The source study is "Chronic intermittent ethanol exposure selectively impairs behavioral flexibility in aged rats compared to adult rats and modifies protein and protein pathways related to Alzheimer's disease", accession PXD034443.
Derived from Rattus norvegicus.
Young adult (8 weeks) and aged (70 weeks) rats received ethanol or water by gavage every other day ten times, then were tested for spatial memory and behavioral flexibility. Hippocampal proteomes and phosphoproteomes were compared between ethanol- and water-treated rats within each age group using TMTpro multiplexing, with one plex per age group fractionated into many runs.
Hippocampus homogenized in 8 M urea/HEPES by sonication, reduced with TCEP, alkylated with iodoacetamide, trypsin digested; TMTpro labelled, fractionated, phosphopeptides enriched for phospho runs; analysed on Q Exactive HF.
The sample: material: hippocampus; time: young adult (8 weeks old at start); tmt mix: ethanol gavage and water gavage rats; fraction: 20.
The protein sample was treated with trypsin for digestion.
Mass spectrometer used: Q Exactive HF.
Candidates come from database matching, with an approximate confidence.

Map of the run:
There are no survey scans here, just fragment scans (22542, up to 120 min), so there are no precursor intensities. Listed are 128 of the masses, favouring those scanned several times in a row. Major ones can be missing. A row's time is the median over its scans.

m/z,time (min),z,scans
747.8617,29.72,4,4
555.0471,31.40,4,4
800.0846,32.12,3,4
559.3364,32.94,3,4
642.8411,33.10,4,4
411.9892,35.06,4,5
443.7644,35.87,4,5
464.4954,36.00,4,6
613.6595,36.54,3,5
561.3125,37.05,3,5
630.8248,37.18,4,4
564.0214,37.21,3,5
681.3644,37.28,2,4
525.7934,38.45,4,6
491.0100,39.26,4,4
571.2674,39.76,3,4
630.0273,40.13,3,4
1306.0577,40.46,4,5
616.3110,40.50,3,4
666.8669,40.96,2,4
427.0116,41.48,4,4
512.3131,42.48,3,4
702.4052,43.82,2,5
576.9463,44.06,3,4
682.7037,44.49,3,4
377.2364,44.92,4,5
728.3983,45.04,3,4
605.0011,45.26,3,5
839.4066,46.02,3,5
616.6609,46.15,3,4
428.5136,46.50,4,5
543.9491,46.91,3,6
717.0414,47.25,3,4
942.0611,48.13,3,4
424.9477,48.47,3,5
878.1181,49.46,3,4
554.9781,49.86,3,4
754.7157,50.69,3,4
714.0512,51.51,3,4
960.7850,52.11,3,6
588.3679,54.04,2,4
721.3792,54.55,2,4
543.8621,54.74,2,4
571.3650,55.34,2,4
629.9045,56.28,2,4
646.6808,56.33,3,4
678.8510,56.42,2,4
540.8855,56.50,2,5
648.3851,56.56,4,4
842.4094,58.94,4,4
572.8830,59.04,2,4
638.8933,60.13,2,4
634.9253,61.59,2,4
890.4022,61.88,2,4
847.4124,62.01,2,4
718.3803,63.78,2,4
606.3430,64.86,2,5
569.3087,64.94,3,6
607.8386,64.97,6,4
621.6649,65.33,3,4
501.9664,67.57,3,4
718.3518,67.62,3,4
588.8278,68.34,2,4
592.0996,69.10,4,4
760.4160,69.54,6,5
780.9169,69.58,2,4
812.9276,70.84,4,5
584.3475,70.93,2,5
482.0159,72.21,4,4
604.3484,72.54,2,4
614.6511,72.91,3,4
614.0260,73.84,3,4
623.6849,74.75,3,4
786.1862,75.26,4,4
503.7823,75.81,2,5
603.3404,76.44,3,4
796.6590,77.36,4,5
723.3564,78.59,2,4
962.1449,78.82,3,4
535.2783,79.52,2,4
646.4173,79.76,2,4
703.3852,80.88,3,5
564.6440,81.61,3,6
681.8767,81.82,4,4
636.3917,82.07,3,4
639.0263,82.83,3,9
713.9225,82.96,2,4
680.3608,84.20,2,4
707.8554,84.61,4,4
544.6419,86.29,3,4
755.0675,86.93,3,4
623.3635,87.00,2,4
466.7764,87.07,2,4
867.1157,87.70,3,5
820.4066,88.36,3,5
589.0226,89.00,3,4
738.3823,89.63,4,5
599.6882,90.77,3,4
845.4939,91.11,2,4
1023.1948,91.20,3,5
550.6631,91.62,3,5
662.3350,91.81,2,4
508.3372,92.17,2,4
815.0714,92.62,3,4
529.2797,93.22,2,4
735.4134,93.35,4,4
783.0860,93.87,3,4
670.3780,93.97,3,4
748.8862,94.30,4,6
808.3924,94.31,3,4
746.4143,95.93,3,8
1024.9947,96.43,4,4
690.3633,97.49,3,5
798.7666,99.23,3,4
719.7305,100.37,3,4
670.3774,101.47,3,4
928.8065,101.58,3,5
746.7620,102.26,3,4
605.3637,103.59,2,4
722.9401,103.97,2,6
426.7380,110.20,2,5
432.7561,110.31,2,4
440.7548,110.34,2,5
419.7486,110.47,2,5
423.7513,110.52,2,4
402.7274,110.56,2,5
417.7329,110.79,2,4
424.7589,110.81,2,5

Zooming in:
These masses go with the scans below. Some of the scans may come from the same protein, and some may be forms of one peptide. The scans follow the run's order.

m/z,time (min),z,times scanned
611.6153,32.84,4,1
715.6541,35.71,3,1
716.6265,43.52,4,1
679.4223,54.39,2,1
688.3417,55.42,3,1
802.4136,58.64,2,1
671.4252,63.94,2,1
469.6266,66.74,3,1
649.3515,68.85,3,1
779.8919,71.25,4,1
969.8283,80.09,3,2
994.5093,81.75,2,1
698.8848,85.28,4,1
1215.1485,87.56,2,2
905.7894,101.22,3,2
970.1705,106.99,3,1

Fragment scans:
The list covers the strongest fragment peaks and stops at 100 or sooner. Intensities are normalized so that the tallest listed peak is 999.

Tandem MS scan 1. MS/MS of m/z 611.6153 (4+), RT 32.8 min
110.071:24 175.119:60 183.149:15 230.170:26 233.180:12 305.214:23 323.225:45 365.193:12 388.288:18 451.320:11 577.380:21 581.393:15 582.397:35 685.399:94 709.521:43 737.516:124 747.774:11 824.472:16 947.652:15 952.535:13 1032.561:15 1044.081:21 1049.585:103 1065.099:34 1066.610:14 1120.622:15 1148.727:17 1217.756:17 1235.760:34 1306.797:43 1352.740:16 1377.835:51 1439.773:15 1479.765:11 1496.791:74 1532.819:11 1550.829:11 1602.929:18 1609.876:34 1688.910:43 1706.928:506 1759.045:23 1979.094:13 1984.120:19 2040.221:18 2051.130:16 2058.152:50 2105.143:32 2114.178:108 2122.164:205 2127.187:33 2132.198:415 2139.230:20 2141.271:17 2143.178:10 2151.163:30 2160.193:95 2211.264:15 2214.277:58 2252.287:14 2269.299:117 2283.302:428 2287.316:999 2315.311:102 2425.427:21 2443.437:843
Interpreted peaks:
175.119  y1 +R
685.399  y6
1066.610  y9 +PQR
1352.740  y13
1439.773  y14 +S
1496.791  y15 +G
1609.876  y16 +L
1706.928  y17 +P
737.516  b1 +(tmtpro)-K(tmtpro)
947.652  b3 +PL
1148.727  b6 +GSG
1235.760  b7 +S
1306.797  b8 +A
1377.835  b9 +A
1759.045  b12 +PQR
2040.221  b15 +PIA
2141.271  b16 +T
824.472  y7-NH3
952.535  y8-NH3
1049.585  y9-NH3
1120.622  y10-NH3
1479.765  y15-NH3
1688.910  y17-H2O
1217.756  b7-H2O
2252.287  b17-NH3
709.521  a1
2443.437  p
305.214  tag ion
Call: (tmtpro)-K(tmtpro)PLGSGSAAPQRPIATQR
How sure: 0.99

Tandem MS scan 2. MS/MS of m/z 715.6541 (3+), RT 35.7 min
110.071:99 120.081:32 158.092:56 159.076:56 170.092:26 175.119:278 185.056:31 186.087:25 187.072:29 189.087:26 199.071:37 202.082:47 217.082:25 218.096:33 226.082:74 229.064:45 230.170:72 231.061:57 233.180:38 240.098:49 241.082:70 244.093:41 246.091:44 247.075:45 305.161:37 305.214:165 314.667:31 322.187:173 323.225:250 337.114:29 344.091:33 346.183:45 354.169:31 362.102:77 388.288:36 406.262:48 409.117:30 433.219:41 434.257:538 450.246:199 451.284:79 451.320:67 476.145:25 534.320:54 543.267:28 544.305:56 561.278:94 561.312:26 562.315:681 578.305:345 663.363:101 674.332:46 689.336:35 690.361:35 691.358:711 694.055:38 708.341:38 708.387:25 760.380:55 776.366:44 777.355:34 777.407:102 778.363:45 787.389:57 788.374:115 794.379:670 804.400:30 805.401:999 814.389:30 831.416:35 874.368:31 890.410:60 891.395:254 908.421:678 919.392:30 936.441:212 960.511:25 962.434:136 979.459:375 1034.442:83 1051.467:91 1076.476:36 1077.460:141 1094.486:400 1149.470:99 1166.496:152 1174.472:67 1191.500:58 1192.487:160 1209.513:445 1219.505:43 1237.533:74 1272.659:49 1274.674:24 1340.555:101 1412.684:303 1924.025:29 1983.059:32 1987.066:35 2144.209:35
Interpreted peaks:
175.119  y1 +R
322.187  y2 +F
450.246  y3 +Q
578.305  y4 +Q
794.379  y6 +SE
908.421  y7 +N
979.459  y8 +A
1094.486  y9 +D
1209.513  y10 +D
1340.555  y11 +M
434.257  b1 +(tmtpro)-E
562.315  b2 +Q
691.358  b3 +E
805.401  b4 +N
936.441  b5 +M
1051.467  b6 +D
1166.496  b7 +D
1237.533  b8 +A
158.092  y1-NH3
305.161  y2-NH3
433.219  y3-NH3
561.278  y4-NH3
689.336  y5-H2O
776.366  y6-H2O
777.355  y6-NH3
890.410  y7-H2O
891.395  y7-NH3
962.434  y8-NH3
1076.476  y9-H2O
1077.460  y9-NH3
1191.500  y10-H2O
1192.487  y10-NH3
544.305  b2-H2O
674.332  b3-NH3
787.389  b4-H2O
788.374  b4-NH3
1034.442  b6-NH3
1149.470  b7-NH3
406.262  a1
534.320  a2
663.363  a3
777.407  a4
159.076  int. DA-CO
186.087  int. AN
187.072  int. DA
189.087  int. SE-CO
199.071  int. SE-H2O
202.082  int. NS
217.082  int. SE
218.096  int. NM-CO
226.082  int. EN-H2O
231.061  int. DD
244.093  int. EN
246.091  int. NM
247.075  int. MD
362.102  int. MDD
476.145  int. NMDD
120.081  F immonium
305.214  tag ion
Call: (tmtpro)-EQENMDDANSEQQFR
How sure: 0.99

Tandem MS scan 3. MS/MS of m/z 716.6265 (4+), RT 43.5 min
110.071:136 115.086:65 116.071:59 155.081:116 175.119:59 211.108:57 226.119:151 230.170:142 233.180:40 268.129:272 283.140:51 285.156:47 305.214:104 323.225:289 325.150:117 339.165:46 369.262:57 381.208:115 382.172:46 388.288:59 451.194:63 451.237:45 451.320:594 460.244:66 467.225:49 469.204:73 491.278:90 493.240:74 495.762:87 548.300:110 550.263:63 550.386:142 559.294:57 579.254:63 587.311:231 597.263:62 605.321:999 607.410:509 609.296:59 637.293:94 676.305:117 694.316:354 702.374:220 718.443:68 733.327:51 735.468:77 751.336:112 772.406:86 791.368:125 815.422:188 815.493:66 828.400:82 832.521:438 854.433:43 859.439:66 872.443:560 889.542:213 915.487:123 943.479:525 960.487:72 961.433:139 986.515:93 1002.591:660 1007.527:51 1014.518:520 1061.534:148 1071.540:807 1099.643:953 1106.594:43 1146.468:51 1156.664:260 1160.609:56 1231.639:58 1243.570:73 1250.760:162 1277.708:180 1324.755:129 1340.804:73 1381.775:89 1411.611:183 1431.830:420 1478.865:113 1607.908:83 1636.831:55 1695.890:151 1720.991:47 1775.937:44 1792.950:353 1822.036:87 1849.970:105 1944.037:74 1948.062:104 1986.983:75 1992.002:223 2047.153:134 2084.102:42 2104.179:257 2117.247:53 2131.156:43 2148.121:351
Interpreted peaks:
451.320  y1 +K(tmtpro)
550.386  y2 +V
607.410  y3 +G
735.468  y4 +Q
832.521  y5 +P
889.542  y6 +G
1002.591  y7 +P(ox)
1099.643  y8 +P
1156.664  y9 +G
1324.755  y11 +PA
1381.775  y12 +G
1695.890  y16
1792.950  y17 +P
1849.970  y18 +G
491.278  b2 +(tmtpro)-GE
548.300  b3 +G
605.321  b4 +G
702.374  b5 +P
815.422  b6 +P(ox)
872.443  b7 +G
943.479  b8 +A
1014.518  b9 +A
1071.540  b10 +G
718.443  y4-NH3
815.493  y5-NH3
1775.937  y17-NH3
587.311  b4-H2O
854.433  b7-H2O
915.487  a8
155.081  int. GP
211.108  int. PP(ox)
226.119  int. PQ
268.129  int. GPP(ox)
283.140  int. GPQ
285.156  int. QGV
325.150  int. GGPP(ox)
339.165  int. PP(ox)GA
467.225  int. PP(ox)GAAG
469.204  int. PP(ox)GGSG
493.240  int. PP(ox)GPQ
550.263  int. PP(ox)GPQG
305.214  tag ion
Call: (tmtpro)-GEGGPP(ox)GAAGPP(ox)GGSGPAGPP(ox)GPQGVK(tmtpro)
How sure: 0.70

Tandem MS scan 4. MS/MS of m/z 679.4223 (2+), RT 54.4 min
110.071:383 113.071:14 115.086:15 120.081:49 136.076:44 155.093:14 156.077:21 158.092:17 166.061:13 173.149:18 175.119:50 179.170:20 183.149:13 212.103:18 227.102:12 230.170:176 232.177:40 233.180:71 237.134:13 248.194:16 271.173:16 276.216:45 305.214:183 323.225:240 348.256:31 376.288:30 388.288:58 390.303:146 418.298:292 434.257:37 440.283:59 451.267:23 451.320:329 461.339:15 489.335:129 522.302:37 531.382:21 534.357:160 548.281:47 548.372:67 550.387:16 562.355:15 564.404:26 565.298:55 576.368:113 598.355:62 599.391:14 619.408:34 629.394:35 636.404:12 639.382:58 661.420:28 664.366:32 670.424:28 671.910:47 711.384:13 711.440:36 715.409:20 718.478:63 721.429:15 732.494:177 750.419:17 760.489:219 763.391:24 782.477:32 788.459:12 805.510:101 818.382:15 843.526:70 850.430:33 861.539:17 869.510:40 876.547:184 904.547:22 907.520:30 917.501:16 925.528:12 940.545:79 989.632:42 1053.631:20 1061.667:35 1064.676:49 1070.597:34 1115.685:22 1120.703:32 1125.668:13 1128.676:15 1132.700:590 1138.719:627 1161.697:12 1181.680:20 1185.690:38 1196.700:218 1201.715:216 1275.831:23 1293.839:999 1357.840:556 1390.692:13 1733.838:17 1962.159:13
Interpreted peaks:
451.320  y1 +K(tmtpro)
598.355  y2 +M(ox)
711.440  y3 +I
782.477  y4 +A
869.510  y5 +S
940.545  y6 +A
418.298  b1 +(tmtpro)-I
489.335  b2 +A
576.368  b3 +S
760.489  b5 +AI
907.520  b6 +M(ox)
534.357  y2-CH4SO
718.478  y4-CH4SO
805.510  y5-CH4SO
876.547  y6-CH4SO
629.394  b4-H2O
843.526  b6-CH4SO
390.303  a1
461.339  a2
548.372  a3
732.494  a5
1357.840  p
305.214  tag ion
Call: (tmtpro)-IASAIM(ox)K(tmtpro)
How sure: 0.99

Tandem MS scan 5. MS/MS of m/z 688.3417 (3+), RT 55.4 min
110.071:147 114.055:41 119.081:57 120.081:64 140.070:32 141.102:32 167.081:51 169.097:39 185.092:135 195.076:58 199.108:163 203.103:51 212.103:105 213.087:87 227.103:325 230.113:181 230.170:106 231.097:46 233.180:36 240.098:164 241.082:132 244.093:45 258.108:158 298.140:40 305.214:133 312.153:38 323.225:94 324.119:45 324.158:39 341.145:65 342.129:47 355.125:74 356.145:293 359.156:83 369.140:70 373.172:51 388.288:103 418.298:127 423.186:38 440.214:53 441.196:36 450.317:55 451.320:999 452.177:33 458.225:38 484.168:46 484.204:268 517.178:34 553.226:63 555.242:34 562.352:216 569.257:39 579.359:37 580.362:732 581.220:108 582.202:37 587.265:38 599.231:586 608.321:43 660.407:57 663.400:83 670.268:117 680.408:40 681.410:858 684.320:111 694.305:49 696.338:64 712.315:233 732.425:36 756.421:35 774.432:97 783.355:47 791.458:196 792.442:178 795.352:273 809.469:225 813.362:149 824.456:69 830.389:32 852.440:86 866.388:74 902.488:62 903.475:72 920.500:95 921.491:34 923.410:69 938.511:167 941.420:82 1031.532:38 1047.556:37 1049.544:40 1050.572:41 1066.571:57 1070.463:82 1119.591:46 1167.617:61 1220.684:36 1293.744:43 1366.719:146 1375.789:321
Interpreted peaks:
451.320  y1 +K(tmtpro)
580.362  y2 +E
681.410  y3 +T
809.469  y4 +Q
938.511  y5 +E
1066.571  y6 +Q
1167.617  y7 +T
114.055  b1 +(ac)-A
185.092  b2 +A
562.352  y2-H2O
663.400  y3-H2O
791.458  y4-H2O
792.442  y4-NH3
920.500  y5-H2O
921.491  y5-NH3
1049.544  y6-NH3
167.081  b2-H2O
298.140  int. APE
341.145  int. TQE-H2O
356.145  int. PEE
359.156  int. TQE
458.225  int. QDLT
484.204  int. PEEQ
599.231  int. PEEQD
712.315  int. PEEQDL
305.214  tag ion
Call: (ac)-AAPEEQDLTQEQTEK(tmtpro)
How sure: 0.99

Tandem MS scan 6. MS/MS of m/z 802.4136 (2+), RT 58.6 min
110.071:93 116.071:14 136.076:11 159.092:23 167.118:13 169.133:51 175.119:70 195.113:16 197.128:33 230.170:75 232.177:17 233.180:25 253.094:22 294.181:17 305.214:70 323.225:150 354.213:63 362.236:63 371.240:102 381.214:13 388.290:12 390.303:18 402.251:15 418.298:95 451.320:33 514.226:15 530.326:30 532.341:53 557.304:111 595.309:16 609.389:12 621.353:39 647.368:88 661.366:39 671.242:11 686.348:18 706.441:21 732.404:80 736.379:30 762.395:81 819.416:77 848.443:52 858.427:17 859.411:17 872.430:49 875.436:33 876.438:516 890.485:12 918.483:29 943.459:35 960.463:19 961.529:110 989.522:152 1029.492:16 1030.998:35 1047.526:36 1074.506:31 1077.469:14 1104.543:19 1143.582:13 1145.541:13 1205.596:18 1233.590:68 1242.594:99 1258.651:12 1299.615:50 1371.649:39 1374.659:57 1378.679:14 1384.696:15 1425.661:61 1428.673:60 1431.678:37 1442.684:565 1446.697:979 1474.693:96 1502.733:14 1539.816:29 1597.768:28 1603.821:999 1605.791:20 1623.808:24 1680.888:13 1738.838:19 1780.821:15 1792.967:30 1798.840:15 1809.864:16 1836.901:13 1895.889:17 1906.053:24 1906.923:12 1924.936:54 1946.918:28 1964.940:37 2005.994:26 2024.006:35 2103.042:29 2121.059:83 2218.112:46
Interpreted peaks:
175.119  y1 +R
371.240  y3 +PV
557.304  y5 +GE
686.348  y6 +E
872.430  y7 +W
943.459  y8 +A
1074.506  y9 +M
1145.541  y10 +A
1242.594  y11 +P
362.236  b1 +(tmtpro)-G
530.326  b3 +PA
661.366  b4 +M
732.404  b5 +A
918.483  b6 +W
1047.526  b7 +E
1104.543  b8 +G
1233.590  b9 +E
354.213  y3-NH3
890.485  a6
1205.596  a9
1603.821  p
159.092  W immonium
305.214  tag ion
Call: (tmtpro)-GPAMAWEGEPVR
How sure: 0.90

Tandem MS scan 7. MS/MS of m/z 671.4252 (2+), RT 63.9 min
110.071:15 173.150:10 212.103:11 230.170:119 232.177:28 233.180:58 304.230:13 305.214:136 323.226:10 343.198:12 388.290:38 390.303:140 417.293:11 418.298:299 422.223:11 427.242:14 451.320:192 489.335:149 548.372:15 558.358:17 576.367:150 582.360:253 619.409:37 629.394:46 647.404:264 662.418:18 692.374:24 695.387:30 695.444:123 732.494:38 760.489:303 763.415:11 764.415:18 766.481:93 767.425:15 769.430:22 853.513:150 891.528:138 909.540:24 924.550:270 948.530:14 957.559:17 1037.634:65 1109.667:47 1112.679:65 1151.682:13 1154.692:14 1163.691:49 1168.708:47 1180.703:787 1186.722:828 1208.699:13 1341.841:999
Compared with scan 4, this peptide measures about 15.99 Da lighter. Recurring here: that scan's b1, b2, b3, b5 and y1. Shifted by that mass: that scan's b6 to 891.528, y2 to 582.360, y3 to 695.444, y4 to 766.481, y5 to 853.513.
Interpreted peaks:
451.320  y1 +K(tmtpro)
582.360  y2 +M
695.444  y3 +I
766.481  y4 +A
853.513  y5 +S
924.550  y6 +A
418.298  b1 +(tmtpro)-I
489.335  b2 +A
576.367  b3 +S
647.404  b4 +A
760.489  b5 +I
891.528  b6 +M
558.358  b3-H2O
629.394  b4-H2O
390.303  a1
548.372  a3
619.409  a4
732.494  a5
662.418  p-H2O²⁺
1341.841  p
343.198  int. ASAI
305.214  tag ion
Call: (tmtpro)-IASAIMK(tmtpro)
How sure: 0.99

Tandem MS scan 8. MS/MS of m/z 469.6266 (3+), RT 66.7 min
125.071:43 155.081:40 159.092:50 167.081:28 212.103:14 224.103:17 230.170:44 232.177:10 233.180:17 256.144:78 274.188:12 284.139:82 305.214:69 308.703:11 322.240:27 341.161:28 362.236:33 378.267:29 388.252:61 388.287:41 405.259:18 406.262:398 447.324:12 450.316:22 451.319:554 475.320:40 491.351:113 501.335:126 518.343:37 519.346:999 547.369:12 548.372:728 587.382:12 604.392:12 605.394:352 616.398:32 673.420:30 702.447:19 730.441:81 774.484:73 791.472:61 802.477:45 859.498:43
Interpreted peaks:
451.319  y1 +K(tmtpro)
548.372  y2 +P
605.394  y3 +G
791.472  y4 +W
406.262  b1 +(tmtpro)-T
519.346  b2 +L
616.398  b3 +P
802.477  b4 +W
859.498  b5 +G
587.382  y3-H2O
501.335  b2-H2O
378.267  a1
491.351  a2
774.484  a4
155.081  int. GP
256.144  int. PW-CO
284.139  int. PW
341.161  int. PWG
159.092  W immonium
305.214  tag ion
Call: (tmtpro)-TLPWGPK(tmtpro)
How sure: 0.99

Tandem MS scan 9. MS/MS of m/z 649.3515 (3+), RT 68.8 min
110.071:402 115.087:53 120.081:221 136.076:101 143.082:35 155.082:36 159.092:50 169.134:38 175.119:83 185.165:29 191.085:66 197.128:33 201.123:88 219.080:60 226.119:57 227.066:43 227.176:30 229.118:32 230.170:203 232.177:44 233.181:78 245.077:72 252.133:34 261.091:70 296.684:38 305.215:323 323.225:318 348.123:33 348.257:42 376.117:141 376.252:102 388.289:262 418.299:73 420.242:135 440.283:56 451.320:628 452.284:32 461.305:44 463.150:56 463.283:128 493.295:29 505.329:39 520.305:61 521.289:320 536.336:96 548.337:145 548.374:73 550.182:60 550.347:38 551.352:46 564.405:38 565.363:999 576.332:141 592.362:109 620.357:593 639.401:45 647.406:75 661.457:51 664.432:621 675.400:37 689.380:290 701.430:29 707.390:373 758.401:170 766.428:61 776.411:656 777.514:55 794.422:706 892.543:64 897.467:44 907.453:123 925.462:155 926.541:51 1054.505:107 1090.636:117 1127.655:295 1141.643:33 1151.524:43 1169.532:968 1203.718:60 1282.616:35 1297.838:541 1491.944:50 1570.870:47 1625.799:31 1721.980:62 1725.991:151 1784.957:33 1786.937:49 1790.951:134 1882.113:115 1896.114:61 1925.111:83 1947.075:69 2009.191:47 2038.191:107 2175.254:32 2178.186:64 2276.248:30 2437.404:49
Interpreted peaks:
451.320  y1 +K(tmtpro)
565.363  y2 +N
664.432  y3 +V
777.514  y4 +I
892.543  y5 +D
420.242  b1 +(tmtpro)-D
521.289  b2 +T
620.357  b3 +V
707.390  b4 +S
794.422  b5 +S
925.462  b6 +M
1054.505  b7 +E
1169.532  b8 +D
1282.616  b9 +I
548.337  y2-NH3
647.406  y3-NH3
689.380  b4-H2O
776.411  b5-H2O
907.453  b6-H2O
1151.524  b8-H2O
493.295  a2
592.362  a3
766.428  a5
897.467  a6
191.085  int. SM-CO
201.123  int. TV
219.080  int. SM
227.066  int. ED-H2O
229.118  int. DI
245.077  int. ED
261.091  int. ME
348.123  int. SME
376.117  int. MED
463.150  int. SMED
305.215  tag ion
Call: (tmtpro)-DTVSSMEDIVNK(tmtpro)
How sure: 0.99

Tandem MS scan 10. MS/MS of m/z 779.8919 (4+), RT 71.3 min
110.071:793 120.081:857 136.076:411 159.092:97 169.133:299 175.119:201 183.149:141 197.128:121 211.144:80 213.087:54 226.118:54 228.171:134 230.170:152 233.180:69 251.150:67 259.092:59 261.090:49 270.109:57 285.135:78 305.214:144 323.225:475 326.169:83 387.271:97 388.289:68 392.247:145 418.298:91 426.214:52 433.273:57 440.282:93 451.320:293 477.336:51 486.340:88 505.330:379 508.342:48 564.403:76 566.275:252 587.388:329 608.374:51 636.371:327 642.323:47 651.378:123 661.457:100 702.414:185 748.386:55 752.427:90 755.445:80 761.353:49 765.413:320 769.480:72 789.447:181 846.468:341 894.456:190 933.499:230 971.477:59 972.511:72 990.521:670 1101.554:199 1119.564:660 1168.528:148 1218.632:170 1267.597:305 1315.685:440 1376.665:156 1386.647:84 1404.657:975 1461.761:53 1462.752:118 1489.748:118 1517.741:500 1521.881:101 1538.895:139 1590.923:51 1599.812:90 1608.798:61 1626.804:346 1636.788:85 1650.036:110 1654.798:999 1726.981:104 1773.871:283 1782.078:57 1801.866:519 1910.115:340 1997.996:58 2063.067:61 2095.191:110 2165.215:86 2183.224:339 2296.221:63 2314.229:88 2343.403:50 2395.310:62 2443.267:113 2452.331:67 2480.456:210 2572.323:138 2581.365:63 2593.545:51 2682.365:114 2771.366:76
Interpreted peaks:
175.119  y1 +R
387.271  y3 +VI
486.340  y4 +V
587.388  y5 +T
702.414  y6 +D
789.447  y7 +S
846.468  y8 +G
933.499  y9 +S
990.521  y10 +G
1119.564  y11 +E
1218.632  y12 +V
1315.685  y13 +P
1462.752  y14 +F
1599.812  y15 +H
2063.067  y20
392.247  b1 +(tmtpro)-S
505.330  b2 +I
636.371  b3 +M
765.413  b4 +E
894.456  b5 +E
1168.528  b8 +C(cam)GG
1267.597  b9 +V
1404.657  b10 +H
1517.741  b11 +I
1654.798  b12 +H
1801.866  b13 +F
1997.996  b15 +PV
972.511  y10-H2O
1101.554  y11-H2O
1386.647  b10-H2O
1636.788  b12-H2O
477.336  a2
608.374  a3
1376.665  a10
1489.748  a11
1626.804  a12
1773.871  a13
169.133  int. PV-CO
197.128  int. PV
251.150  int. HI
259.092  int. EE
261.090  int. ME
285.135  int. HF
326.169  int. PVE
110.071  H immonium
120.081  F immonium
305.214  tag ion
Call: (tmtpro)-SIMEEC(cam)GGVHIHFPVEGSGSDTVVIR
How sure: 0.99

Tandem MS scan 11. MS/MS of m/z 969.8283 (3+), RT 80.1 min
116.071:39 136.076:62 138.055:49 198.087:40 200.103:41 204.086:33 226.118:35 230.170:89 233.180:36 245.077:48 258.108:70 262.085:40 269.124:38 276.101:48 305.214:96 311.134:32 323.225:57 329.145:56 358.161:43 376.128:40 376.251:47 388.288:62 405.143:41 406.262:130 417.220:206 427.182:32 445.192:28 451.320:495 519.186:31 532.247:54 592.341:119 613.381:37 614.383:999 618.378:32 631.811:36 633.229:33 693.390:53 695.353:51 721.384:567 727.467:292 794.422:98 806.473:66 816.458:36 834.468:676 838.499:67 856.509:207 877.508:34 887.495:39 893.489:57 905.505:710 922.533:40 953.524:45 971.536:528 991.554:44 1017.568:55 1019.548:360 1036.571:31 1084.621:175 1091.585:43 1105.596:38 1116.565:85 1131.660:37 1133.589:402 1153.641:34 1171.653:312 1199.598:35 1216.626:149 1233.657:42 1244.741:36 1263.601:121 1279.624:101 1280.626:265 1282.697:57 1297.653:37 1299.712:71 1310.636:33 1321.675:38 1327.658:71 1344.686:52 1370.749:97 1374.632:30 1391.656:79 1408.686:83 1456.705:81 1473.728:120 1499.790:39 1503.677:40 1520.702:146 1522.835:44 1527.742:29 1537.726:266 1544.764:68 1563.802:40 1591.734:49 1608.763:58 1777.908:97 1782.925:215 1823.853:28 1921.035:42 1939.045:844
Interpreted peaks:
451.320  y1 +K(tmtpro)
614.383  y2 +Y
727.467  y3 +I
856.509  y4 +E
971.536  y5 +D
1084.621  y6 +I
1171.653  y7 +S
1299.712  y8 +Q
1370.749  y9 +A
1499.790  y10 +E
406.262  b1 +(tmtpro)-T
592.341  b2 +W
721.384  b3 +E
834.468  b4 +L
905.505  b5 +A
1019.548  b6 +N
1133.589  b7 +N
1280.626  b8 +M(ox)
1408.686  b9 +Q
1537.726  b10 +E
1608.763  b11 +A
1823.853  b13 +QS
838.499  y4-H2O
953.524  y5-H2O
1153.641  y7-H2O
816.458  b4-H2O
887.495  b5-H2O
1116.565  b7-NH3
1216.626  b8-CH4SO
1263.601  b8-NH3
1344.686  b9-CH4SO
1391.656  b9-NH3
1473.728  b10-CH4SO
1520.702  b10-NH3
1544.764  b11-CH4SO
1591.734  b11-NH3
693.390  a3
806.473  a4
877.508  a5
991.554  a6
1105.596  a7
200.103  int. AQ
245.077  int. DE
258.108  int. QE
262.085  int. NM(ox)
276.101  int. M(ox)Q
311.134  int. QEA-H2O
329.145  int. QEA
358.161  int. IDE
376.128  int. NNM(ox)
405.143  int. M(ox)QE
445.192  int. SIDE
519.186  int. NM(ox)QE
136.076  Y immonium
305.214  tag ion
Call: (tmtpro)-TWELANNM(ox)QEAQSIDEIYK(tmtpro)
How sure: 0.99

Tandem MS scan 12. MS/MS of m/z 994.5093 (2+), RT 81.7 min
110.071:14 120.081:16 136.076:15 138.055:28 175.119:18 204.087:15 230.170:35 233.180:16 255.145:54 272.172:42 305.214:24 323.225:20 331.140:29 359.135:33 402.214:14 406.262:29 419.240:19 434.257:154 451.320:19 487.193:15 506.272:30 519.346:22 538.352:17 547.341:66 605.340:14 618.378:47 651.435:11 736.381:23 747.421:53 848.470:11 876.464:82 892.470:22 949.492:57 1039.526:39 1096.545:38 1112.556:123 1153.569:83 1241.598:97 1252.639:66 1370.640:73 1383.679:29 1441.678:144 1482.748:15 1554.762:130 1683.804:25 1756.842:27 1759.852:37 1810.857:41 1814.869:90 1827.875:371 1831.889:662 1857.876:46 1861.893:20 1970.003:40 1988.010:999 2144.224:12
Interpreted peaks:
175.119  y1 +R
272.172  y2 +P
419.240  y3 +F
506.272  y4 +S
605.340  y5 +V
736.381  y6 +M
892.470  y8 +GV
949.492  y9 +G
1112.556  y10 +Y
1241.598  y11 +E
1370.640  y12 +E
1441.678  y13 +A
1554.762  y14 +I
434.257  b1 +(tmtpro)-E
547.341  b2 +I
618.378  b3 +A
747.421  b4 +E
876.464  b5 +E
1039.526  b6 +Y
1096.545  b7 +G
1153.569  b8 +G
1252.639  b9 +V
1383.679  b10 +M
1482.748  b11 +V
255.145  y2-NH3
402.214  y3-NH3
406.262  a1
519.346  a2
848.470  a5
1988.010  p
120.081  F immonium
136.076  Y immonium
305.214  tag ion
Call: (tmtpro)-EIAEEYGGVMVSFPR
How sure: 0.99

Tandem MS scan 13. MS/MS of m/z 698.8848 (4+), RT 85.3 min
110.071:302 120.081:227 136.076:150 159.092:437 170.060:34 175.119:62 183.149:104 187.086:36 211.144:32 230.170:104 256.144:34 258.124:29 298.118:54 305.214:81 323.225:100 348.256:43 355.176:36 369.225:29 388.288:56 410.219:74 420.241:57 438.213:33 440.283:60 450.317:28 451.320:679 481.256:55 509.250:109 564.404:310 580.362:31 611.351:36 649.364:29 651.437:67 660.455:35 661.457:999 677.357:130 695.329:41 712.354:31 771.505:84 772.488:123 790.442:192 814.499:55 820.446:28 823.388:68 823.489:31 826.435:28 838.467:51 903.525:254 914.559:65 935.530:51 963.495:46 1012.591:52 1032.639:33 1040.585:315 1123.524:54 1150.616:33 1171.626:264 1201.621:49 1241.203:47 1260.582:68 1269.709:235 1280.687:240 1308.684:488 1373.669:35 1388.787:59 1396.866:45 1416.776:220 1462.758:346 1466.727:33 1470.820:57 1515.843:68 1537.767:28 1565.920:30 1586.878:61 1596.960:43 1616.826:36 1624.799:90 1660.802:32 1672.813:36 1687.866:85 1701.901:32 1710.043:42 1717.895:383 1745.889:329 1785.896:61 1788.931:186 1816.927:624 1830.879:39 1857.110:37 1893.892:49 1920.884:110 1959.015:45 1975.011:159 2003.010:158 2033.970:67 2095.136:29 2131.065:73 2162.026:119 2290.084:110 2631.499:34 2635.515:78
Interpreted peaks:
451.320  y1 +K(tmtpro)
564.404  y2 +L
661.457  y3 +P
420.241  b1 +(tmtpro)-D
677.357  b3 +AW
790.442  b4 +L
903.525  b5 +L
1040.585  b6 +H
1171.626  b7 +M
1308.684  b8 +H
1462.758  b10 +PG
1745.889  b12 +PW
1816.927  b13 +A
2003.010  b14 +W
2131.065  b15 +Q
771.505  y4-H2O
772.488  y4-NH3
649.364  a3
1012.591  a6
1280.687  a8
1717.895  a12
1788.931  a13
1975.011  a14
183.149  int. PL-CO
211.144  int. PL
258.124  int. AW
355.176  int. PWA
438.213  int. PGPW
509.250  int. PGPWA
695.329  int. PGPWAW
110.071  H immonium
159.092  W immonium
305.214  tag ion
Call: (tmtpro)-DAWLLHMHPGPWAWQPLK(tmtpro) via the M+1 peak
How sure: 0.99

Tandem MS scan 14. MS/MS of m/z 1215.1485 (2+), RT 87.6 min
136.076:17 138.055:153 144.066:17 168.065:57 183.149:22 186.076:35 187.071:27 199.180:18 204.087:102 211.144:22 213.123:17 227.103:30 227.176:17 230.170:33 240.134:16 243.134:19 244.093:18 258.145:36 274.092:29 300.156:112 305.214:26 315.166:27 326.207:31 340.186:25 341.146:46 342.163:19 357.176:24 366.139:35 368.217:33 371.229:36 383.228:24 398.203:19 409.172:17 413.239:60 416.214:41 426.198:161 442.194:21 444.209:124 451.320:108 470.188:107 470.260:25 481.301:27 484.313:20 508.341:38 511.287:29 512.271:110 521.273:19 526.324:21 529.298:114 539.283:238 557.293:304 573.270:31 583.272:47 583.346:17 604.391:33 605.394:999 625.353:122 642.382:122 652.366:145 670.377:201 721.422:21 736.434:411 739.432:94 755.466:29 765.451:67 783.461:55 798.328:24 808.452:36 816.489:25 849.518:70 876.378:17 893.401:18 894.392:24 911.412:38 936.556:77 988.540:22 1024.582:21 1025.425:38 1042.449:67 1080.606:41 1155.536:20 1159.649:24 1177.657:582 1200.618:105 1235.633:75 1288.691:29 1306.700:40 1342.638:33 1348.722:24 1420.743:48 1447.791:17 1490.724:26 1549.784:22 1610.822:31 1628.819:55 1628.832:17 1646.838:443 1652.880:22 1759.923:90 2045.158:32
Interpreted peaks:
451.320  y1 +K(tmtpro)
508.341  y2 +G
605.394  y3 +P
736.434  y4 +M
849.518  y5 +I
936.556  y6 +S
1080.606  y8 +GS
1177.657  y9 +P
1306.700  y10 +E
1420.743  y11 +N
1549.784  y12 +E
1646.838  y13 +P
1759.923  y14 +L
258.145  b3 +SGL
315.166  b4 +G
444.209  b5 +E
557.293  b6 +L
670.377  b7 +I
783.461  b8 +L
1159.649  y9-H2O
1288.691  y10-H2O
1628.832  y13-H2O
240.134  b3-H2O
426.198  b5-H2O
539.283  b6-H2O
652.366  b7-H2O
765.451  b8-H2O
416.214  a5
529.298  a6
642.382  a7
755.466  a8
183.149  int. LP-CO
187.071  int. GE
199.180  int. LI-CO
211.144  int. LP
227.103  int. PE
227.176  int. LI
243.134  int. EL
244.093  int. EN
300.156  int. LGE
340.186  int. LPE
341.146  int. PEN
357.176  int. GLGE
413.239  int. LGEL
470.188  int. PENE
573.270  int. PGSSIM
305.214  tag ion
Call: SGLGELILPENEPGSSIMPGK(tmtpro)
How sure: 0.99

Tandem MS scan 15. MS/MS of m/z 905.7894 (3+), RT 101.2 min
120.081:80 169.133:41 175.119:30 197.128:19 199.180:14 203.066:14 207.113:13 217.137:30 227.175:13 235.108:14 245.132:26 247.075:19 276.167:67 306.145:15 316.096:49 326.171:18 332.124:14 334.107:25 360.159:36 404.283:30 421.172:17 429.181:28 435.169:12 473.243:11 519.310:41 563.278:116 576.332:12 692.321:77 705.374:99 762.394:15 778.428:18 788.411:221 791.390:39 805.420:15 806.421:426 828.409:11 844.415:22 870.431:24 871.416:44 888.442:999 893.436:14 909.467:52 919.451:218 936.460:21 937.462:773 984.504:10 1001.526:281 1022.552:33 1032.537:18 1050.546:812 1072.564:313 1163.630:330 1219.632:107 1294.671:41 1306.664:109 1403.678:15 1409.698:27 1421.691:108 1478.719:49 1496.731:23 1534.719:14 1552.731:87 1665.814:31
Interpreted peaks:
175.119  y1 +R
276.167  y2 +T
563.278  y5 +GTE
692.321  y6 +E
791.390  y7 +V
888.442  y8 +P
1001.526  y9 +L
1072.564  y10 +A
1219.632  y11 +F
1306.664  y12 +S
1421.691  y13 +D
1552.731  y14 +M
1665.814  y15 +I
404.283  b1 +(tmtpro)-V
519.310  b2 +D
576.332  b3 +G
705.374  b4 +E
806.421  b5 +T
937.462  b6 +M
1050.546  b7 +I
1163.630  b8 +I
1294.671  b9 +M
1409.698  b10 +D
1496.731  b11 +S
870.431  y8-H2O
871.416  y8-NH3
984.504  y9-NH3
1403.678  y13-H2O
1534.719  y14-H2O
788.411  b5-H2O
919.451  b6-H2O
1032.537  b7-H2O
1478.719  b11-H2O
778.428  a5
909.467  a6
1022.552  a7
169.133  int. PV-CO
197.128  int. PV
199.180  int. II-CO
203.066  int. DS
207.113  int. SF-CO
217.137  int. MI-CO
227.175  int. II
235.108  int. SF
245.132  int. MI
247.075  int. MD
306.145  int. SFA
316.096  int. MDS-H2O
326.171  int. PVE
334.107  int. MDS
360.159  int. IMD
421.172  int. DSFA
473.243  int. IIMD
120.081  F immonium
Call: (tmtpro)-VDGETMIIMDSFALPVEGTETR
How sure: 0.99

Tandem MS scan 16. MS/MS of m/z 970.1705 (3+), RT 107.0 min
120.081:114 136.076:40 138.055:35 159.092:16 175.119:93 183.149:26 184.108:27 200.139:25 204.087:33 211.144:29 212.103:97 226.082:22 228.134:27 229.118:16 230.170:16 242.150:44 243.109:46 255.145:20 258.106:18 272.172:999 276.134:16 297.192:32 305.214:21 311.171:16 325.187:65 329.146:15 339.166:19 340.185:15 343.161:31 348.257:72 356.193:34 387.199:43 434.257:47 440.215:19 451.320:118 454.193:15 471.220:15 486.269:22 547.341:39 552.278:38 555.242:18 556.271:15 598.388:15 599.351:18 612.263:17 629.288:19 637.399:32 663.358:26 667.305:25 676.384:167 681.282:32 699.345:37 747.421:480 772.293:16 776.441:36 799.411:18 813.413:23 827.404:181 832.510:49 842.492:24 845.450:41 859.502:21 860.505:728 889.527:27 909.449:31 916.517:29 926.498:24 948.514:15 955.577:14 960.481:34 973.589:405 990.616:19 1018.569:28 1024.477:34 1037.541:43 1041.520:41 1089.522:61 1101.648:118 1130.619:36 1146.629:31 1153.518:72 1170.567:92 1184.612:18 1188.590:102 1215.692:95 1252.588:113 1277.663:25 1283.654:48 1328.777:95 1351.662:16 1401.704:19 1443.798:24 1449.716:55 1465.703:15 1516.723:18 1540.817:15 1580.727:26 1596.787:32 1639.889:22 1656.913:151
Interpreted peaks:
175.119  y1 +R
272.172  y2 +P
387.199  y3 +D
486.269  y4 +V
599.351  y5 +L
909.449  y7 +YM(ox)
1024.477  y8 +D
1153.518  y9 +E
1252.588  y10 +V
1351.662  y11 +V
1465.703  y12 +N
1580.727  y13 +D
434.257  b1 +(tmtpro)-E
547.341  b2 +L
676.384  b3 +E
747.421  b4 +A
860.505  b5 +L
973.589  b6 +I
1101.648  b7 +Q
1215.692  b8 +N
1328.777  b9 +L
1443.798  b10 +D
1656.913  b12 +NV
255.145  y2-NH3
845.450  y7-CH4SO
960.481  y8-CH4SO
1089.522  y9-CH4SO
1188.590  y10-CH4SO
1401.704  y12-CH4SO
1516.723  y13-CH4SO
842.492  b5-H2O
955.577  b6-H2O
1540.817  b11-NH3
1639.889  b12-NH3
832.510  a5
200.139  int. NL-CO
228.134  int. NL
229.118  int. LD
242.150  int. IQ
243.109  int. QN
329.146  int. DNV
343.161  int. NLD
356.193  int. IQN
471.220  int. QNLD
136.076  Y immonium
305.214  tag ion
Call: (tmtpro)-ELEALIQNLDNVVEDYM(ox)LVDPR
How sure: 0.99

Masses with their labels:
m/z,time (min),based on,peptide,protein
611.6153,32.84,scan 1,(tmtpro)-K(tmtpro)PLGSGSAAPQRPIATQR,Mapre1
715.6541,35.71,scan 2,(tmtpro)-EQENMDDANSEQQFR,Fry
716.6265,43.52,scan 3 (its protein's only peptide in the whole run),(tmtpro)-GEGGPP(ox)GAAGPP(ox)GGSGPAGPP(ox)GPQGVK(tmtpro) (uncertain),"Col3a1, if the peptide is right (rests on one peptide)"
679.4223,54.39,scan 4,(tmtpro)-IASAIM(ox)K(tmtpro),Fh
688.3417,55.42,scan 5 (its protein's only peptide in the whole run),(ac)-AAPEEQDLTQEQTEK(tmtpro),FAS-associated factor 2 (A6KAX8) (rests on one peptide)
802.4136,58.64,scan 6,(tmtpro)-GPAMAWEGEPVR,Ddr1
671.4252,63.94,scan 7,(tmtpro)-IASAIMK(tmtpro),Fh
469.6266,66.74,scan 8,(tmtpro)-TLPWGPK(tmtpro),Hdlbp
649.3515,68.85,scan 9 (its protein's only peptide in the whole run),(tmtpro)-DTVSSMEDIVNK(tmtpro),Samd9 (rests on one peptide)
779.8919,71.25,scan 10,(tmtpro)-SIMEEC(cam)GGVHIHFPVEGSGSDTVVIR,Hdlbp
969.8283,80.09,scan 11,(tmtpro)-TWELANNM(ox)QEAQSIDEIYK(tmtpro),Cops5
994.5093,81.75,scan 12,(tmtpro)-EIAEEYGGVMVSFPR,Hdlbp
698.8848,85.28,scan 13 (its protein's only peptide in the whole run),(tmtpro)-DAWLLHMHPGPWAWQPLK(tmtpro) via the M+1 peak,Fbxo42 (rests on one peptide)
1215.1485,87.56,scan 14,SGLGELILPENEPGSSIMPGK(tmtpro),Fh
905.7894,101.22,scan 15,(tmtpro)-VDGETMIIMDSFALPVEGTETR,Cops5
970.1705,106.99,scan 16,(tmtpro)-ELEALIQNLDNVVEDYM(ox)LVDPR,Hdlbp

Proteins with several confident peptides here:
- Scans 4, 7 and 14: 2 peptides of Fumarate hydratase, mitochondrial (Fh, P14408). These scans cover residues 113-119 and 348-368 of its 507 residues.
- Scans 8, 10, 12 and 16: 4 peptides of Vigilin (Hdlbp, Q9Z1A6). These scans cover residues 678-703, 789-810, 825-839 and 1261-1267 of its 1268 residues.
- Scans 11 and 15: 2 peptides of COP9 signalosome complex subunit 5 (Cops5, F7EUU4). These scans cover residues 67-85 and 140-161 of its 389 residues.